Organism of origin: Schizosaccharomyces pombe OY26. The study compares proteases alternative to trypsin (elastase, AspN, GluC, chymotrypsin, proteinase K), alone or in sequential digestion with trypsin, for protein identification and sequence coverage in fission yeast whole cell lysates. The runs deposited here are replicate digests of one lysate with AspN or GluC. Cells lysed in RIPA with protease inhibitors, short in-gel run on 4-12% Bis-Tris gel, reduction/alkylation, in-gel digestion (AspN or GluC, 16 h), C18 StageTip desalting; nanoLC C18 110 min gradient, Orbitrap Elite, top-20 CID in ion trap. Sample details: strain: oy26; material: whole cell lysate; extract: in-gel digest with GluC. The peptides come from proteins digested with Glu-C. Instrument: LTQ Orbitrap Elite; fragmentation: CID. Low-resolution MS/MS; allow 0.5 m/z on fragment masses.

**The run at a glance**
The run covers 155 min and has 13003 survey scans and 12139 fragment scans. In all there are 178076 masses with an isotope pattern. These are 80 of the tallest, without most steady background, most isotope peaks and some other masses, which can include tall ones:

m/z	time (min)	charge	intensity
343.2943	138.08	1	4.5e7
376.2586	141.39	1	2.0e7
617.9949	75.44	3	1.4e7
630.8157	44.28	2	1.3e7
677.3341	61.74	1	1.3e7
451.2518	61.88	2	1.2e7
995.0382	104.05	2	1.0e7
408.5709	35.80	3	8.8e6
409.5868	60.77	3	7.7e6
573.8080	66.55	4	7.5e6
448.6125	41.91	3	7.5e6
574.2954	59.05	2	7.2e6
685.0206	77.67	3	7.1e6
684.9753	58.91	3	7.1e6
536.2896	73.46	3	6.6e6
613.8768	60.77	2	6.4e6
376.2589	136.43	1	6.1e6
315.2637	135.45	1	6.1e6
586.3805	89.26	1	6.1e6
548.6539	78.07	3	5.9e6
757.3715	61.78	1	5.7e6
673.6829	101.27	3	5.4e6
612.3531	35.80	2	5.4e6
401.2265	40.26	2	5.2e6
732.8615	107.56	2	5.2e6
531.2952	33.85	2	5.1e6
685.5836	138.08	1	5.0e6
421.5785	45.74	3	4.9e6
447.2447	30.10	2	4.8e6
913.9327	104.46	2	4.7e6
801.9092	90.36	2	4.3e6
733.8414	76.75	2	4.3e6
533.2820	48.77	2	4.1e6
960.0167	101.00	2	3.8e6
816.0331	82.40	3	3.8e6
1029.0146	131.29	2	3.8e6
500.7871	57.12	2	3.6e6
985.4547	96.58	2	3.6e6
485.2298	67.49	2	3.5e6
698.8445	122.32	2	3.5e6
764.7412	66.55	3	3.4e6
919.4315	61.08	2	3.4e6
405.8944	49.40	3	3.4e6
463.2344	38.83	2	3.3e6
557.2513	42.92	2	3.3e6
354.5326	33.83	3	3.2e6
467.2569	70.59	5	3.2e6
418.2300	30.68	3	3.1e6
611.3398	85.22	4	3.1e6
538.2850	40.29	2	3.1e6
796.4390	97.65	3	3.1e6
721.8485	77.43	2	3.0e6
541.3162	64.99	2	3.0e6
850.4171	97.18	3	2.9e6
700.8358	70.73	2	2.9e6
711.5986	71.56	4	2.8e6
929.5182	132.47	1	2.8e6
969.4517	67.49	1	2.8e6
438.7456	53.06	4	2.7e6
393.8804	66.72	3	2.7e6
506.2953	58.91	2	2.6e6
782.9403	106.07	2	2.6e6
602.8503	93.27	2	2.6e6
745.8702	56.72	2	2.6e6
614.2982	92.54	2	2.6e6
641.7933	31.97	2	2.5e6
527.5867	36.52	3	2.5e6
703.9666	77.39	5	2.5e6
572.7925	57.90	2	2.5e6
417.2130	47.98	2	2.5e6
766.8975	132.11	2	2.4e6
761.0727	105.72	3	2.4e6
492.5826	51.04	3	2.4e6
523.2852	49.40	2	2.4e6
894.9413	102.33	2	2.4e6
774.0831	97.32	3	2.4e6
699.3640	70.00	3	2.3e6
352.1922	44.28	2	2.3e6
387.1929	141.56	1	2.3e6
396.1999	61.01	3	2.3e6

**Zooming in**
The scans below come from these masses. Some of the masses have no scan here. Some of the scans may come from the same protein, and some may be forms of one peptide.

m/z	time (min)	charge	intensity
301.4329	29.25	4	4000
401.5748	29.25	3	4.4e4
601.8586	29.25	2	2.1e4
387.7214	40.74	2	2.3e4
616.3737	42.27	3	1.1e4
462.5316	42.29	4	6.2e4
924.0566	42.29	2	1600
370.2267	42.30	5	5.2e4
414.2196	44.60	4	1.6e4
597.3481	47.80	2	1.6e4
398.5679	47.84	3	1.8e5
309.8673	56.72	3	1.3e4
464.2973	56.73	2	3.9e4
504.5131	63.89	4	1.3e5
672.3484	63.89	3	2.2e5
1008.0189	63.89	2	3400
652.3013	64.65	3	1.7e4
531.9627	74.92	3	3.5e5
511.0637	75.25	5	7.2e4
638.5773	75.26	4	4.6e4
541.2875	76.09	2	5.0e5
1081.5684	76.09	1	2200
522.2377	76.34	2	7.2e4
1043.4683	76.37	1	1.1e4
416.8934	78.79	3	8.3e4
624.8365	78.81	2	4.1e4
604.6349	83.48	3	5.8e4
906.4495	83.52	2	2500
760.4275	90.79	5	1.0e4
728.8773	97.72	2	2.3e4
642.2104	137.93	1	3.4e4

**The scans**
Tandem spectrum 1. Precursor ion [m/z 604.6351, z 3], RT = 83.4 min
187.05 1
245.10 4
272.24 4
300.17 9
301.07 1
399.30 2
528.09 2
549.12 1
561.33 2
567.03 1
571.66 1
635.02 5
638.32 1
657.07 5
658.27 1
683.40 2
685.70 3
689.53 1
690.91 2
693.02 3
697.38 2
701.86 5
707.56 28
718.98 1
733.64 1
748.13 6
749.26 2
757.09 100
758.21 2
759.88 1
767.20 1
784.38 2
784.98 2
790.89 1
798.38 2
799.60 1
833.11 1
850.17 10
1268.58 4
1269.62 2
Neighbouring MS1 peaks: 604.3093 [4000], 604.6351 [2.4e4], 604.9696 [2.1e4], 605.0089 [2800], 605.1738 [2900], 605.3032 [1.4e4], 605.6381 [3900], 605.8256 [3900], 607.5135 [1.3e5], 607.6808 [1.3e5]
Annotated peaks: 245.10 = y2; 272.24 = a2; 300.17 = b2; 657.07 = y11^2+; 697.38 = b6-18; 707.56 = y12^2+; 748.13 = y13-18^2+; 757.09 = y13^2+; 784.38 = b13^2+; 798.38 = y7; 850.17 = y14^2+
Putative peptide: IWVTSKLWC[+57.0215]NAHAPE [0.99]

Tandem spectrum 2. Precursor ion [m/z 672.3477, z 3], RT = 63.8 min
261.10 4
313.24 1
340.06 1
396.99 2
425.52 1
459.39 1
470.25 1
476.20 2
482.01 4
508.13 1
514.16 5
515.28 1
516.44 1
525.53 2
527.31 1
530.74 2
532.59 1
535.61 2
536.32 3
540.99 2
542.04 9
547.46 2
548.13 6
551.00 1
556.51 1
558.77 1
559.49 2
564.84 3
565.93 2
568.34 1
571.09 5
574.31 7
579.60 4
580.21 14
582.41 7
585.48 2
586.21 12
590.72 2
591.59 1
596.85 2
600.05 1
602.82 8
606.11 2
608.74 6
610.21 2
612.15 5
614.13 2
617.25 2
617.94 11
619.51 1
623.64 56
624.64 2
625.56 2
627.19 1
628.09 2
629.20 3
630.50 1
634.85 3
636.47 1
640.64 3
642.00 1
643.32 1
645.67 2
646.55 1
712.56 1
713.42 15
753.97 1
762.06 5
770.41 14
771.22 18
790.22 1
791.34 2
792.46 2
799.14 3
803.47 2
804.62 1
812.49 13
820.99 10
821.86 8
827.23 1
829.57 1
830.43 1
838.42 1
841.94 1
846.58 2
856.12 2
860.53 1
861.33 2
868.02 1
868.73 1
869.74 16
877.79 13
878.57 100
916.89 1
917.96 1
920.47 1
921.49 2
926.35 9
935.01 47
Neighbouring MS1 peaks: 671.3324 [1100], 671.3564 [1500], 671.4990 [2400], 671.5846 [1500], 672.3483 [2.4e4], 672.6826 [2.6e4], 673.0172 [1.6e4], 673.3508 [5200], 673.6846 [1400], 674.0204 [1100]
Annotated peaks: 261.10 = y2; 482.01 = b9^2+; 582.41 = b11^2+; 623.64 = b17^3+; 770.41 = b14^2+; 792.46 = b7; 820.99 = b15^2+; 877.79 = b16^2+
Putative peptide: TGKVRHIGLSNFNDTNLE [0.99]

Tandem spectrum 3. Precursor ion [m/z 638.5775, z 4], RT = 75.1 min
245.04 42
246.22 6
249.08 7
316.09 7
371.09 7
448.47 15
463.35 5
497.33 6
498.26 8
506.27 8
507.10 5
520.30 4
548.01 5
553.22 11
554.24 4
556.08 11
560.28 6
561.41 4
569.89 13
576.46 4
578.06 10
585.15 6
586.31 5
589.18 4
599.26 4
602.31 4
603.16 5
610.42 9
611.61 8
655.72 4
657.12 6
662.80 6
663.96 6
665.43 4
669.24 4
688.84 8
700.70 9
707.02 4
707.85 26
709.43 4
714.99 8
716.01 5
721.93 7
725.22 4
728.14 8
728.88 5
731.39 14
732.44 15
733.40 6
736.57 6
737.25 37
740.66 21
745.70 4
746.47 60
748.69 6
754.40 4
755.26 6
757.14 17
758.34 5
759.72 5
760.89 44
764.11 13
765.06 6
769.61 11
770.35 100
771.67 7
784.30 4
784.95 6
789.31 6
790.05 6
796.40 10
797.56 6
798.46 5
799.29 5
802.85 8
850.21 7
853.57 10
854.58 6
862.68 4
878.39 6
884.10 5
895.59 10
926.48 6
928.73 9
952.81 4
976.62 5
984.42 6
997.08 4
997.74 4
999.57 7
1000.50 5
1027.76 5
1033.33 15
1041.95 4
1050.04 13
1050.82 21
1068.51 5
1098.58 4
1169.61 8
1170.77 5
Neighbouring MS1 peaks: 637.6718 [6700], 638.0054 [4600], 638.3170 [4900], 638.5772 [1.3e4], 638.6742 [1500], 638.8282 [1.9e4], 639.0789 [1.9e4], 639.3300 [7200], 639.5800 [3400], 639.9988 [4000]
Annotated peaks: 245.04 = y2; 497.33 = b5; 569.89 = b10^2+; 700.70 = b18^3+; 746.47 = b19^3+; 757.14 = y13^2+; 770.35 = y19^3+; 853.57 = b8; 854.58 = b8 isotope; 984.42 = y8; 1050.04 = b18^2+
Putative peptide: SGVPRKDIWVTSKLWC[+57.0215]NAHAPE [0.99]

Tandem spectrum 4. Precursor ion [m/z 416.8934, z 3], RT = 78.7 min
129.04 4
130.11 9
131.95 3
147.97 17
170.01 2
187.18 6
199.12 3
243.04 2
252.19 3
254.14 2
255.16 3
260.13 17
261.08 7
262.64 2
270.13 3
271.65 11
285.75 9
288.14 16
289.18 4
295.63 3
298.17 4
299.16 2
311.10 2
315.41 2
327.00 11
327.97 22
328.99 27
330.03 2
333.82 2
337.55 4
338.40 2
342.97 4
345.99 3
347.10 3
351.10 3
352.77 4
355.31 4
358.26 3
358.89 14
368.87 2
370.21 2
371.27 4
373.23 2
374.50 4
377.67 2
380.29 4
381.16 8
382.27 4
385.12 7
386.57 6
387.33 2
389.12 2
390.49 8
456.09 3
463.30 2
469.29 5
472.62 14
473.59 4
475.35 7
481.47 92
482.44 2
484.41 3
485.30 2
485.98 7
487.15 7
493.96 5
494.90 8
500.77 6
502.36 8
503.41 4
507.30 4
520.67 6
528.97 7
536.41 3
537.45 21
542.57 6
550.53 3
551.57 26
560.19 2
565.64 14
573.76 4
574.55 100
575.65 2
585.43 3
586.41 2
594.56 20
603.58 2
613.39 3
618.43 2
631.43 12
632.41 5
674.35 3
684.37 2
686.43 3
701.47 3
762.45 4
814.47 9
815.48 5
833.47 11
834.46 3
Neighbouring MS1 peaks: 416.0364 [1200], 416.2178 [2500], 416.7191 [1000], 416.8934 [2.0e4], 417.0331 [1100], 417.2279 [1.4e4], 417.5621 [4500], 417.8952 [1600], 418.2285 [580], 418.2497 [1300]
Annotated peaks: 130.11 = y1-18; 147.97 = y1; 260.13 = a2; 288.14 = b2; 469.29 = b4-18; 481.47 = y8^2+; 502.36 = y4; 503.41 = y4 isotope; 551.57 = b9^2+; 574.55 = y9^2+; 631.43 = y5; 632.41 = y5 isotope; 762.45 = y6; 833.47 = y7; 834.46 = y7 isotope
Putative peptide: TWKAMEKLLE [0.99]

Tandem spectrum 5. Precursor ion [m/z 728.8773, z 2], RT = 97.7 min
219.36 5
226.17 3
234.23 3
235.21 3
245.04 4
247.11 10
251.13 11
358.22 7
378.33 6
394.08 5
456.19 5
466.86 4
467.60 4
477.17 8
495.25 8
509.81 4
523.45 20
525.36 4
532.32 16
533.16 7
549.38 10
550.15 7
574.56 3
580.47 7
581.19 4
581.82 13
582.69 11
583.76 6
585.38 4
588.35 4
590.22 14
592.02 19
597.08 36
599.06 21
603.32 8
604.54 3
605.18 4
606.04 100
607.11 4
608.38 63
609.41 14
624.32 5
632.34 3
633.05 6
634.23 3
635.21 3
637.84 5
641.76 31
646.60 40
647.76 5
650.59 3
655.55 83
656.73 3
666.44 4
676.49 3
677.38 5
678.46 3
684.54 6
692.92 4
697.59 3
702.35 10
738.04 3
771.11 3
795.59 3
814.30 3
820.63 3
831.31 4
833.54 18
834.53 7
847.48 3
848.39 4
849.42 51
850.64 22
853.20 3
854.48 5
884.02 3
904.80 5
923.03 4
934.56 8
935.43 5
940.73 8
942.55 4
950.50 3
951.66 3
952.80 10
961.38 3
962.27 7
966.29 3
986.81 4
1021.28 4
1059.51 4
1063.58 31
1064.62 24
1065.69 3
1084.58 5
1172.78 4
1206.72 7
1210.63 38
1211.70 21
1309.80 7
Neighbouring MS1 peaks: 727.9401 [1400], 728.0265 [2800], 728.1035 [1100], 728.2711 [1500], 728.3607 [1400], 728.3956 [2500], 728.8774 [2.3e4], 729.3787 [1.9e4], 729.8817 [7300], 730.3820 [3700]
Annotated peaks: 247.11 = y2; 251.13 = b2; 495.25 = b4; 523.45 = y4 or b9-18^2+; 532.32 = b9^2+; 580.47 = a5; 590.22 = b5-18; 606.04 = b10^2+; 608.38 = b5; 609.41 = b5 isotope; 624.32 = y5; 655.55 = b11^2+; 831.31 = y7-18; 833.54 = b7; 834.53 = b7 isotope; 849.42 = y7; 934.56 = b8; 935.43 = b8 isotope; 1063.58 = b9; 1064.62 = b9 isotope; 1210.63 = b10; 1211.70 = b10 isotope; 1309.80 = b11
Putative peptide: LHPFLPQTEFVE [0.99]

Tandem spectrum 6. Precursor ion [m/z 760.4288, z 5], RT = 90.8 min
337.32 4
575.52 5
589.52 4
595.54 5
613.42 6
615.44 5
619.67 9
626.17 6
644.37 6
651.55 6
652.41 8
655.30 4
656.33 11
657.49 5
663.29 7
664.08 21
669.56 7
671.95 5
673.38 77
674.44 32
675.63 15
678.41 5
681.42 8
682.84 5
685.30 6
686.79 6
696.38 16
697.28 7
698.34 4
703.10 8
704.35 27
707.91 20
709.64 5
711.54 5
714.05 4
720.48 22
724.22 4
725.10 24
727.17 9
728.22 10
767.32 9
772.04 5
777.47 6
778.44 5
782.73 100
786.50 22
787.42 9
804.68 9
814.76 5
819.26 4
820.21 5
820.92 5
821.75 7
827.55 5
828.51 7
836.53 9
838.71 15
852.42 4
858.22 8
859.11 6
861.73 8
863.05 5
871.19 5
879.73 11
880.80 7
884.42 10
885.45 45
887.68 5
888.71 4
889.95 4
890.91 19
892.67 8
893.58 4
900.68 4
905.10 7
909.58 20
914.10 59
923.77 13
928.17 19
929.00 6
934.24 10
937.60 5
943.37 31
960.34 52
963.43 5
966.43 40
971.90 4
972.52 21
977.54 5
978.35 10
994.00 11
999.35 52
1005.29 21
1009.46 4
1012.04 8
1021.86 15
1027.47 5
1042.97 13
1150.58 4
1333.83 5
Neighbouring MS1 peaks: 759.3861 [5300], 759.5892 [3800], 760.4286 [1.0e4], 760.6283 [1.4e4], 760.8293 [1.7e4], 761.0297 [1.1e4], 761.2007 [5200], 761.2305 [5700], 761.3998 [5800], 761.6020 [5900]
Annotated peaks: 656.33 = y6-17; 657.49 = y6-17 isotope; 673.38 = y6; 674.44 = y6 isotope; 681.42 = b21^3+; 786.50 = y7; 787.42 = y7 isotope; 804.68 = b24^3+; 879.73 = y16^2+; 885.45 = y8; 892.67 = b18^2+; 928.17 = b19^2+; 934.24 = y28^3+; 972.52 = y9 or y18^2+; 1005.29 = b30^3+; 1012.04 = b21-18^2+
Putative peptide: TIQKIAKSKGEGVTGATIAVSWAITRGTSVIPKSVNE [0.90]

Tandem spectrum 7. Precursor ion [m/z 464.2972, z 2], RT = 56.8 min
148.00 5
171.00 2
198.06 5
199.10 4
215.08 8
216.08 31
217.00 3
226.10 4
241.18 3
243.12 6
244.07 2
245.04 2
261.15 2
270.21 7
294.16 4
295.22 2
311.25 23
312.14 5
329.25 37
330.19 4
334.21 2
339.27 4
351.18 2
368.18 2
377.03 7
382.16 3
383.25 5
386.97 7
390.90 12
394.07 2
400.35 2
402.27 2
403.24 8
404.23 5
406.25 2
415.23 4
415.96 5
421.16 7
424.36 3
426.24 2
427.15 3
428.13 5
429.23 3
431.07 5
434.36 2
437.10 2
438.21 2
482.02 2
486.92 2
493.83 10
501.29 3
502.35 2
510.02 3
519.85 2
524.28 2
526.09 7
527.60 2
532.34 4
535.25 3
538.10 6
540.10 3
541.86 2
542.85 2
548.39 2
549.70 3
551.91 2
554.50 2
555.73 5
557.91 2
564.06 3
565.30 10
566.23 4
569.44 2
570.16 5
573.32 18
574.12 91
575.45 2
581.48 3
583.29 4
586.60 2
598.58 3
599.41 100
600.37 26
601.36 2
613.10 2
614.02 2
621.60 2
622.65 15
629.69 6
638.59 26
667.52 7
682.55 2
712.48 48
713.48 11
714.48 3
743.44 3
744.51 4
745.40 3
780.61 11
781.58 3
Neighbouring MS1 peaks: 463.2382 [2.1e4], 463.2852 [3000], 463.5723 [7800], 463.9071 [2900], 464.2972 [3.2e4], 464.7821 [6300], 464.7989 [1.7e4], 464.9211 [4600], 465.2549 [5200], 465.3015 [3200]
Annotated peaks: 148.00 = y1; 198.06 = b2-18; 216.08 = b2; 261.15 = y2; 311.25 = b3-18; 329.25 = b3; 390.90 = b7^2+; 426.24 = b4; 599.41 = y5; 600.37 = y5 isotope; 667.52 = b6; 712.48 = y6; 713.48 = y6 isotope; 780.61 = b7; 781.58 = b7 isotope
Putative peptide: SKIPKLIE [0.99]

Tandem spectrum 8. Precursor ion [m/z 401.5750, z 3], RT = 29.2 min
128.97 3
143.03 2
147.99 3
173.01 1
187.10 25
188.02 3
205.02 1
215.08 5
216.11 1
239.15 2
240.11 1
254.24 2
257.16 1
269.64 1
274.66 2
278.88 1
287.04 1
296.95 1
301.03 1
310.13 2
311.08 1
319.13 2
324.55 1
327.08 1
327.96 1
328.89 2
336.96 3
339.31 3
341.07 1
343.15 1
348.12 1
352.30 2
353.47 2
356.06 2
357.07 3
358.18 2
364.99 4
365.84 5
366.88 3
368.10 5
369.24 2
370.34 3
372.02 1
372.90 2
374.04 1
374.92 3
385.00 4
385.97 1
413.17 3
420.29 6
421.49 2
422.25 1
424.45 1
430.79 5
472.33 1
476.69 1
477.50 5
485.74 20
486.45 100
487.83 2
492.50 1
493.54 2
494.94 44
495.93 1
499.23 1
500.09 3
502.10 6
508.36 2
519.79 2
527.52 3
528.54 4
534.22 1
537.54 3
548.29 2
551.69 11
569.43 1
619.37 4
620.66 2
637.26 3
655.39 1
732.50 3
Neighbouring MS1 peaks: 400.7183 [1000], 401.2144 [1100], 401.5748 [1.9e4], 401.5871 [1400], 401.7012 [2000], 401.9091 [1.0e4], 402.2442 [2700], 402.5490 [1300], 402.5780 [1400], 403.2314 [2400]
Annotated peaks: 147.99 = y1; 187.10 = a2 or y2-18; 215.08 = b2; 420.29 = y4; 421.49 = y4 isotope; 430.79 = y8^2+; 485.74 = y9-18^2+; 494.94 = y9^2+; 500.09 = b9^2+; 528.54 = b10^2+; 548.29 = y5; 551.69 = y10^2+; 619.37 = y6; 732.50 = y7
Putative peptide: TIQKIAKSKGE [0.99]

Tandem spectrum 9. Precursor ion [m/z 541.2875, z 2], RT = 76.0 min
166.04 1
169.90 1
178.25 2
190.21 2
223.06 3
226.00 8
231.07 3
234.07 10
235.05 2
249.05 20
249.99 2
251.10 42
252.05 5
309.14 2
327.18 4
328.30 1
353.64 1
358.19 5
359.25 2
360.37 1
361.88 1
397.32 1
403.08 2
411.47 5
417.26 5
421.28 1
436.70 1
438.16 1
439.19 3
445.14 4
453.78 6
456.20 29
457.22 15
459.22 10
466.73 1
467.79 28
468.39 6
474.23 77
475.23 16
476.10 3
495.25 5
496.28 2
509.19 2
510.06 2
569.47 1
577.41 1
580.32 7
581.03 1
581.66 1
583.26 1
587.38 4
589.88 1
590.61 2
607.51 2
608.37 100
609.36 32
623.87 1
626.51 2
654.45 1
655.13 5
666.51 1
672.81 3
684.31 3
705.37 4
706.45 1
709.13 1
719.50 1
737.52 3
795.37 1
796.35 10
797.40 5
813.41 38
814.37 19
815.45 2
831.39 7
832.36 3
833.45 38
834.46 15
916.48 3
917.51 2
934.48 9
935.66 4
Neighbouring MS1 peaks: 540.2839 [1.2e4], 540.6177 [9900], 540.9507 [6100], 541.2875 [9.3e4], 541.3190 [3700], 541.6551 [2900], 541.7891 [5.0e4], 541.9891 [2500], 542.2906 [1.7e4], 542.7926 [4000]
Compared with scan 5, the neutral mass is about 375.18 Da lighter. Shared peaks include scan 5's b2, b4, b5, b7 and b8. Moved by the same mass, divided by the ion's charge: scan 5's b11^2+ to 467.79 (b8^2+ here), y5 to 249.05 (y2 here), y7 to 474.23 (y4 here).
Annotated peaks: 223.06 = a2; 231.07 = y2-18; 234.07 = b2-17; 249.05 = y2; 251.10 = b2; 456.20 = y4-18; 467.79 = b8^2+; 474.23 = y4; 475.23 = y4 isotope; 495.25 = b4; 496.28 = b4 isotope; 580.32 = a5; 587.38 = y5; 608.37 = b5; 609.36 = b5 isotope; 705.37 = b6; 706.45 = b6 isotope; 831.39 = y7; 832.36 = y7 isotope; 833.45 = b7; 834.46 = b7 isotope; 916.48 = b8-18; 934.48 = b8; 935.66 = b8 isotope
Putative peptide: LHPFLPQTE [0.99]

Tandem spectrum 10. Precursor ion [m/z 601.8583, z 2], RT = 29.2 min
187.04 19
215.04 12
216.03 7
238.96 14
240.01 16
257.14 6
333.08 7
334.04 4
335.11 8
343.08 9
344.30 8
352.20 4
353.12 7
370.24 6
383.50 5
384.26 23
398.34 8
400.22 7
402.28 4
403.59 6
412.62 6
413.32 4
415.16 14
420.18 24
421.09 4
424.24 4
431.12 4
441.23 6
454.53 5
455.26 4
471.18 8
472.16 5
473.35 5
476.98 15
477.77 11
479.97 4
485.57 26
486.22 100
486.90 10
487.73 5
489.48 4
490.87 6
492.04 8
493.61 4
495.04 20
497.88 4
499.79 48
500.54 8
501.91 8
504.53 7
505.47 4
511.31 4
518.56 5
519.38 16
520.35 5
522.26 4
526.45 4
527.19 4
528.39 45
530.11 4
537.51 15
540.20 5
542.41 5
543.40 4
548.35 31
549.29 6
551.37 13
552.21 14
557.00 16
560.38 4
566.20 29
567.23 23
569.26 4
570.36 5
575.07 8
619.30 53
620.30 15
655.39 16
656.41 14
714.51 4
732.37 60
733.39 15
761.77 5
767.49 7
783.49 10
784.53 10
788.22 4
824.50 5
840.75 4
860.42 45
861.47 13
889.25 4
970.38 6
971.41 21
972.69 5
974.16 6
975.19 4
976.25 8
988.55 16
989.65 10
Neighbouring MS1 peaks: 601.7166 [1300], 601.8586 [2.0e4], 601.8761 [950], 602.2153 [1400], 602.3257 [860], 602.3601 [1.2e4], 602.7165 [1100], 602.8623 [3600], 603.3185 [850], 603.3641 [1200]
Same neutral mass as scan 8, in a different charge state and at about the same time. Recurring here: that scan's b9^2+, b10^2+, y4, y5, y6, y7, y9^2+ and y10^2+.
Annotated peaks: 187.04 = a2 or y2-18; 215.04 = b2; 333.08 = y3; 343.08 = b3; 420.18 = y4; 421.09 = y4 isotope; 471.18 = b4; 495.04 = y9^2+; 499.79 = b9^2+; 528.39 = b10^2+; 548.35 = y5; 549.29 = y5 isotope; 551.37 = y10^2+; 619.30 = y6; 620.30 = y6 isotope; 655.39 = b6; 732.37 = y7; 733.39 = y7 isotope; 783.49 = b7; 860.42 = y8; 861.47 = y8 isotope; 988.55 = y9; 989.65 = y9 isotope
Putative peptide: TIQKIAKSKGE [0.99]

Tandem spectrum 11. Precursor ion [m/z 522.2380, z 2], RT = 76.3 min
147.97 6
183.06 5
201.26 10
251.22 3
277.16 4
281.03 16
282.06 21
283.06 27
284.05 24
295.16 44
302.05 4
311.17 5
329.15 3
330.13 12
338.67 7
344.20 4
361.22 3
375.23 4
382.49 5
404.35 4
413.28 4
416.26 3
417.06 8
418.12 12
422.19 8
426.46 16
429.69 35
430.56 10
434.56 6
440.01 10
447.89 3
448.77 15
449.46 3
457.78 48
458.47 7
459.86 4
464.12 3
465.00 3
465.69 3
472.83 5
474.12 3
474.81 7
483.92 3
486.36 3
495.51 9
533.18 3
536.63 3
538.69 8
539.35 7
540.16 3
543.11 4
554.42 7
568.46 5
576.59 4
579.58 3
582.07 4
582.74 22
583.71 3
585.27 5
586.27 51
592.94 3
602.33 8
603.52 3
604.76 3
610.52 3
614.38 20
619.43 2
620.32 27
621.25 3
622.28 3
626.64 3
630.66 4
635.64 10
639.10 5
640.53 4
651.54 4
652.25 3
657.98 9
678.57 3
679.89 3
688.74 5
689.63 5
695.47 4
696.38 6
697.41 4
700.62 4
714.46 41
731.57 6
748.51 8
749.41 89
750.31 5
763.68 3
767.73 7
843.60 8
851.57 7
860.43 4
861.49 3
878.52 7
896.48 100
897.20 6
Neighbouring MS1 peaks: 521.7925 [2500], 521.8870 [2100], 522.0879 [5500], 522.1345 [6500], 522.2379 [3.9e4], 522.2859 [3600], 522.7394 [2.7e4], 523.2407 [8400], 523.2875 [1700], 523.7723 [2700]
Annotated peaks: 147.97 = y1; 183.06 = b2-18; 201.26 = b2; 295.16 = y2; 302.05 = a3; 330.13 = b3; 422.19 = y6^2+; 448.77 = b7^2+ or y7-18^2+; 457.78 = y7^2+; 586.27 = y4; 696.38 = y5-18; 714.46 = y5; 749.41 = b6; 750.31 = b6 isotope; 896.48 = b7
Putative peptide: [+42.0106]-SAEQKYFE [0.99]

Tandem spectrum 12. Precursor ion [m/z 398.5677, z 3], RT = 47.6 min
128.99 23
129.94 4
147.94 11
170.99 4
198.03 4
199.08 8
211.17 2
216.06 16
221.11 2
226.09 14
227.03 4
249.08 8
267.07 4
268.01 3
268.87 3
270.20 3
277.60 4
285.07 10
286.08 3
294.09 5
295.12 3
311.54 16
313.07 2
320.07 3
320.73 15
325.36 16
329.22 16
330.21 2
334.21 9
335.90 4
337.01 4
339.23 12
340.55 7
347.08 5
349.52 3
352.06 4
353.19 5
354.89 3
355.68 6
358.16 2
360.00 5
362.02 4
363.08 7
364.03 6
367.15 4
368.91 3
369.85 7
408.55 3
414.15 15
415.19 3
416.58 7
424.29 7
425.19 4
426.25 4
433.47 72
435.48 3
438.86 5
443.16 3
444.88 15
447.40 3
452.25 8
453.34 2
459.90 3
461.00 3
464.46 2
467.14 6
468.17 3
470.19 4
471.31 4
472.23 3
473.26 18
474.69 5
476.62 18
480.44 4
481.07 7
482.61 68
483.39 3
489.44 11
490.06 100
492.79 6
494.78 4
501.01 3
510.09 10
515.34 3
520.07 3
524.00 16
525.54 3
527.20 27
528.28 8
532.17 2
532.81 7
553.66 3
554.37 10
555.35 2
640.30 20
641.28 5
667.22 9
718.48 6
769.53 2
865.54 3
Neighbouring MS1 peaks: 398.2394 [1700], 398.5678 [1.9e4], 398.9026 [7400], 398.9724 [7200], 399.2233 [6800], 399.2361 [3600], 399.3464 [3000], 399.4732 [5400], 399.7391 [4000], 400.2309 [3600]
Relative to scan 7, the neutral mass is about 266.10 Da heavier. Shared peaks include scan 7's b2, b3 and y1. Shifted by that mass, divided by the ion's charge: that scan's b7^2+ to 524.00 (b9^2+ here), y2 to 527.20 (y4 here), y5 to 865.54 (y7 here).
Annotated peaks: 147.94 = y1; 199.08 = b2-17; 216.06 = b2; 267.07 = y2-18; 285.07 = y2; 320.73 = y5^2+; 325.36 = b6-18^2+; 329.22 = b3; 334.21 = b6^2+; 414.15 = y3; 415.19 = y3 isotope; 433.47 = y7^2+; 490.06 = y8^2+; 524.00 = b9^2+; 527.20 = y4; 528.28 = y4 isotope; 554.37 = b5; 555.35 = b5 isotope; 640.30 = y5; 641.28 = y5 isotope; 865.54 = y7
Putative peptide: SKIPKLIEHE [0.99]

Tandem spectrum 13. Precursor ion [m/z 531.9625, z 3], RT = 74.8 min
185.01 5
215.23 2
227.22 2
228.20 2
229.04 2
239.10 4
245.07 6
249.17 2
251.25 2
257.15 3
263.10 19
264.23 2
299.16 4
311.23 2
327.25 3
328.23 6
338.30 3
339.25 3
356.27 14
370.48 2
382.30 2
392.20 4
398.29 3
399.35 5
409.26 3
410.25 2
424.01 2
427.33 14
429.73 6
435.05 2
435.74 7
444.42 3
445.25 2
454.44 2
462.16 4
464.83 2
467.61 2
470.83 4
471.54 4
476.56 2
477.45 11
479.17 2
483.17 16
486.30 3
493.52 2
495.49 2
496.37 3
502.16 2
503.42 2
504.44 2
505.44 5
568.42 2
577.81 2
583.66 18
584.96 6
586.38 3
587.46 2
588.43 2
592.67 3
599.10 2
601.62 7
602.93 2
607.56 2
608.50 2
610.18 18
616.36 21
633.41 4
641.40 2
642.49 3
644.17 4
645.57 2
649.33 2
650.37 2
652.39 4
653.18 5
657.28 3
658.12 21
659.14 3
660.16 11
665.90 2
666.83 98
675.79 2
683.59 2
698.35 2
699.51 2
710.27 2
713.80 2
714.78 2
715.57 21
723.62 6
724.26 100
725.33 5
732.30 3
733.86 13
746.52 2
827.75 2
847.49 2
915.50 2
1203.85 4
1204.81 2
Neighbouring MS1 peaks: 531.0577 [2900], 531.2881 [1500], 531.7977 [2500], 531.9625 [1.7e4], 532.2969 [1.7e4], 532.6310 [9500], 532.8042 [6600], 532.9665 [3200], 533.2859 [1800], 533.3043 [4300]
Annotated peaks: none made
Putative peptide: no reliable match

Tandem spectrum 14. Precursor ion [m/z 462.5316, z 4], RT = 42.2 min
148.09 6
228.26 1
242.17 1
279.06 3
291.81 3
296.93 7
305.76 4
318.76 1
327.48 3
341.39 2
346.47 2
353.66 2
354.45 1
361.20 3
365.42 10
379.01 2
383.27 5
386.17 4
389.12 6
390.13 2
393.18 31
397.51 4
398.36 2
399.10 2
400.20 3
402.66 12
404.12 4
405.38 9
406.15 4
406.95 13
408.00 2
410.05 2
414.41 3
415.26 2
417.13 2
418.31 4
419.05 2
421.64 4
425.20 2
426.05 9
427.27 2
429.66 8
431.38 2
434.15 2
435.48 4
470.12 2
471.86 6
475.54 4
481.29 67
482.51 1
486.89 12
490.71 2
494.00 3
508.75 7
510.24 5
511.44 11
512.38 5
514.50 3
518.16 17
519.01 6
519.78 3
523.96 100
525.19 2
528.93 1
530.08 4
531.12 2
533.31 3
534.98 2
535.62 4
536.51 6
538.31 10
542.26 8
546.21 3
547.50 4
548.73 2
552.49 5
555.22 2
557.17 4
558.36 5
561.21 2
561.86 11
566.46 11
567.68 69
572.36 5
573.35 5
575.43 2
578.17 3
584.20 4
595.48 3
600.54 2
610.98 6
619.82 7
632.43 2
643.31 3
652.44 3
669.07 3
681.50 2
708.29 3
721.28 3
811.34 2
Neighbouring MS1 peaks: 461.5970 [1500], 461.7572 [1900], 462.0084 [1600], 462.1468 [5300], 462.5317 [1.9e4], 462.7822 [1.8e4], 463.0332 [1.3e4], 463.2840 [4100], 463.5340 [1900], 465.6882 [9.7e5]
Annotated peaks: 148.09 = y1; 279.06 = y2; 365.42 = b3-18; 383.27 = b3; 402.66 = b11^3+; 405.38 = b7^2+; 481.29 = b13^3+; 511.44 = b4; 512.38 = b4 isotope; 523.96 = b14^3+; 567.68 = b10^2+ or b15^3+; 643.31 = y5; 681.50 = b6; 811.34 = y7
Putative peptide: RILKVAKVKPAVHQME [0.99]

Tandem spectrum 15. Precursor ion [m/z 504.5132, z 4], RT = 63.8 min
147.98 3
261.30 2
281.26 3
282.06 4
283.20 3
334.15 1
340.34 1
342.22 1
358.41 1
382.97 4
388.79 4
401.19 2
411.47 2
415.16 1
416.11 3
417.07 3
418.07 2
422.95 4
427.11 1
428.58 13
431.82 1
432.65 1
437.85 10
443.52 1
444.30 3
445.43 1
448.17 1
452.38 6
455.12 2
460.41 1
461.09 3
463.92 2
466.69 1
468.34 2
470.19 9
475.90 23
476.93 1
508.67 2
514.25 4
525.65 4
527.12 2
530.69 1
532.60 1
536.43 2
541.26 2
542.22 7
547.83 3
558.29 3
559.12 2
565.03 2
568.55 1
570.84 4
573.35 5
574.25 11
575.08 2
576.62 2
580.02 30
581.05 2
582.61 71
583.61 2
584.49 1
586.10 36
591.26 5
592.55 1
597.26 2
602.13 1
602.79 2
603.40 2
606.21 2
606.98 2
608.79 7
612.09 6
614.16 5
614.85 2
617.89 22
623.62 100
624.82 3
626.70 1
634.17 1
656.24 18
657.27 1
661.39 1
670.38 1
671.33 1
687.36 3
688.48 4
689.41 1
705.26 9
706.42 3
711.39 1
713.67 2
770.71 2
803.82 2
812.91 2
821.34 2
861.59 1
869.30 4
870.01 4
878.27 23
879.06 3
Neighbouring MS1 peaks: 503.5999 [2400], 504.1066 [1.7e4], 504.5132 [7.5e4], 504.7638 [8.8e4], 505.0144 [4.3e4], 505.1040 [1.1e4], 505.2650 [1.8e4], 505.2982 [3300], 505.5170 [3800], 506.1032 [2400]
Same neutral mass as scan 2, at another charge and at about the same time. Shared peaks include scan 2's b11^2+, b16^2+ and b17^3+.
Annotated peaks: 147.98 = y1; 437.85 = b12^3+; 475.90 = b13^3+ or y4; 542.22 = b5; 574.25 = y5-17; 575.08 = y5-17 isotope; 582.61 = b11^2+; 586.10 = b16^3+; 591.26 = y5; 623.62 = b17^3+; 656.24 = b12^2+; 705.26 = y6; 706.42 = y6 isotope; 878.27 = b16^2+
Putative peptide: TGKVRHIGLSNFNDTNLE [0.99]

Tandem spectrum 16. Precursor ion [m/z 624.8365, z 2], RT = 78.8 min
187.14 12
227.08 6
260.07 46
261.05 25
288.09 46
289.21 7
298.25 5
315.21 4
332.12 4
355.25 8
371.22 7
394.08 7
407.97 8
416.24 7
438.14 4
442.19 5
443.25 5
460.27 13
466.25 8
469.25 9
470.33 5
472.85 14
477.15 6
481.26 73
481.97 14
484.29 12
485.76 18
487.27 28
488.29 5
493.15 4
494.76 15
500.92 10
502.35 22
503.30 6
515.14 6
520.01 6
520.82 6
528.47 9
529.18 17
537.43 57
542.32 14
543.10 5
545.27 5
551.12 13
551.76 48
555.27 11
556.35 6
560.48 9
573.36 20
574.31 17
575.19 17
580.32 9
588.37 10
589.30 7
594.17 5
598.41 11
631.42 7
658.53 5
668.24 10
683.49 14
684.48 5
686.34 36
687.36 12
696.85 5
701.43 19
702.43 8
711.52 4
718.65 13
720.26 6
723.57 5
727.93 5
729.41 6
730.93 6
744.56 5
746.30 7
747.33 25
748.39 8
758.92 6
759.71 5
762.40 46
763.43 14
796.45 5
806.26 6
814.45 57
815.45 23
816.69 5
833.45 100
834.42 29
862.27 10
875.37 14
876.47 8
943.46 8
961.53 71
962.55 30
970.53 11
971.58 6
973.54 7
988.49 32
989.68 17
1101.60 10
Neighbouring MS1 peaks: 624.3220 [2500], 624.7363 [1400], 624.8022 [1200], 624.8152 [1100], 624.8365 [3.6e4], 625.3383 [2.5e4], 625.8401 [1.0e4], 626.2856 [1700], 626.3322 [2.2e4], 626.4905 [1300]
The same neutral mass as scan 4, at another charge and at about the same time. Shared peaks include scan 4's b2, b9^2+, y4, y5, y6, y7 and y8^2+.
Annotated peaks: 260.07 = a2; 288.09 = b2; 416.24 = b3; 469.25 = b4-18; 481.26 = y8^2+; 484.29 = y4-18; 487.27 = b4; 488.29 = b4 isotope; 494.76 = b8^2+; 502.35 = y4; 503.30 = y4 isotope; 551.76 = b9^2+; 631.42 = y5; 729.41 = b6-18; 747.33 = b6; 748.39 = b6 isotope; 762.40 = y6; 763.43 = y6 isotope; 833.45 = y7; 834.42 = y7 isotope; 875.37 = b7; 876.47 = b7 isotope; 943.46 = y8-18; 961.53 = y8; 962.55 = y8 isotope; 970.53 = b8-18; 988.49 = b8; 989.68 = b8 isotope; 1101.60 = b9
Putative peptide: TWKAMEKLLE [0.99]

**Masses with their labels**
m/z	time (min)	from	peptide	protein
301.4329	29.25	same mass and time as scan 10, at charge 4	TIQKIAKSKGE	SPAC26F1.07
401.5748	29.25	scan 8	TIQKIAKSKGE	SPAC26F1.07
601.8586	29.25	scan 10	TIQKIAKSKGE	SPAC26F1.07
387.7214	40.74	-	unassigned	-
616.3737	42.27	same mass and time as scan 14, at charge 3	RILKVAKVKPAVHQME	SPAC26F1.07
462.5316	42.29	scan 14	RILKVAKVKPAVHQME	SPAC26F1.07
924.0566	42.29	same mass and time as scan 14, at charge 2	RILKVAKVKPAVHQME	SPAC26F1.07
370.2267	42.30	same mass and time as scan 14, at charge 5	RILKVAKVKPAVHQME	SPAC26F1.07
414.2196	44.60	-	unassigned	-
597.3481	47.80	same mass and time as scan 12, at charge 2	SKIPKLIEHE	SPAC26F1.07
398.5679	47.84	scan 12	SKIPKLIEHE	SPAC26F1.07
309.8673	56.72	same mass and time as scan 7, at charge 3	SKIPKLIE	SPAC26F1.07
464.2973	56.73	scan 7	SKIPKLIE	SPAC26F1.07
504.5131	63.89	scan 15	TGKVRHIGLSNFNDTNLE	SPAC26F1.07
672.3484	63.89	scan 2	TGKVRHIGLSNFNDTNLE	SPAC26F1.07
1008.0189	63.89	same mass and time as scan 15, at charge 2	TGKVRHIGLSNFNDTNLE	SPAC26F1.07
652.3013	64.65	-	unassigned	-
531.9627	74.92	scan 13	unassigned	-
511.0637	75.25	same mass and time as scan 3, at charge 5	SGVPRKDIWVTSKLWC[+57.0215]NAHAPE	SPAC26F1.07
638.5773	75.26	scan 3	SGVPRKDIWVTSKLWC[+57.0215]NAHAPE	SPAC26F1.07
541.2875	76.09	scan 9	LHPFLPQTE	SPAC26F1.07
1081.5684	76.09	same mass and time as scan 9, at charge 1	LHPFLPQTE	SPAC26F1.07
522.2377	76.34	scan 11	[+42.0106]-SAEQKYFE	SPAC26F1.07
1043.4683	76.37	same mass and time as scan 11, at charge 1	[+42.0106]-SAEQKYFE	SPAC26F1.07
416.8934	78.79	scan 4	TWKAMEKLLE	SPAC26F1.07
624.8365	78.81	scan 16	TWKAMEKLLE	SPAC26F1.07
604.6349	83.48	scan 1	IWVTSKLWC[+57.0215]NAHAPE	SPAC26F1.07
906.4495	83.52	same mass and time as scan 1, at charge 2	IWVTSKLWC[+57.0215]NAHAPE	SPAC26F1.07
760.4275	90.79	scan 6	TIQKIAKSKGEGVTGATIAVSWAITRGTSVIPKSVNE	SPAC26F1.07
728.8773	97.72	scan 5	LHPFLPQTEFVE	SPAC26F1.07
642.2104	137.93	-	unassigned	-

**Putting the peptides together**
- Scans 1, 2, 3, 4, 5, 6, 7, 8, 9, 10, 11, 12, 14, 15 and 16: 12 peptides of Uncharacterized oxidoreductase C26F1.07 (SPAC26F1.07, Q10494). These scans cover residues 2-9, 73-94, 148-203 and 227-273 of its 321 residues.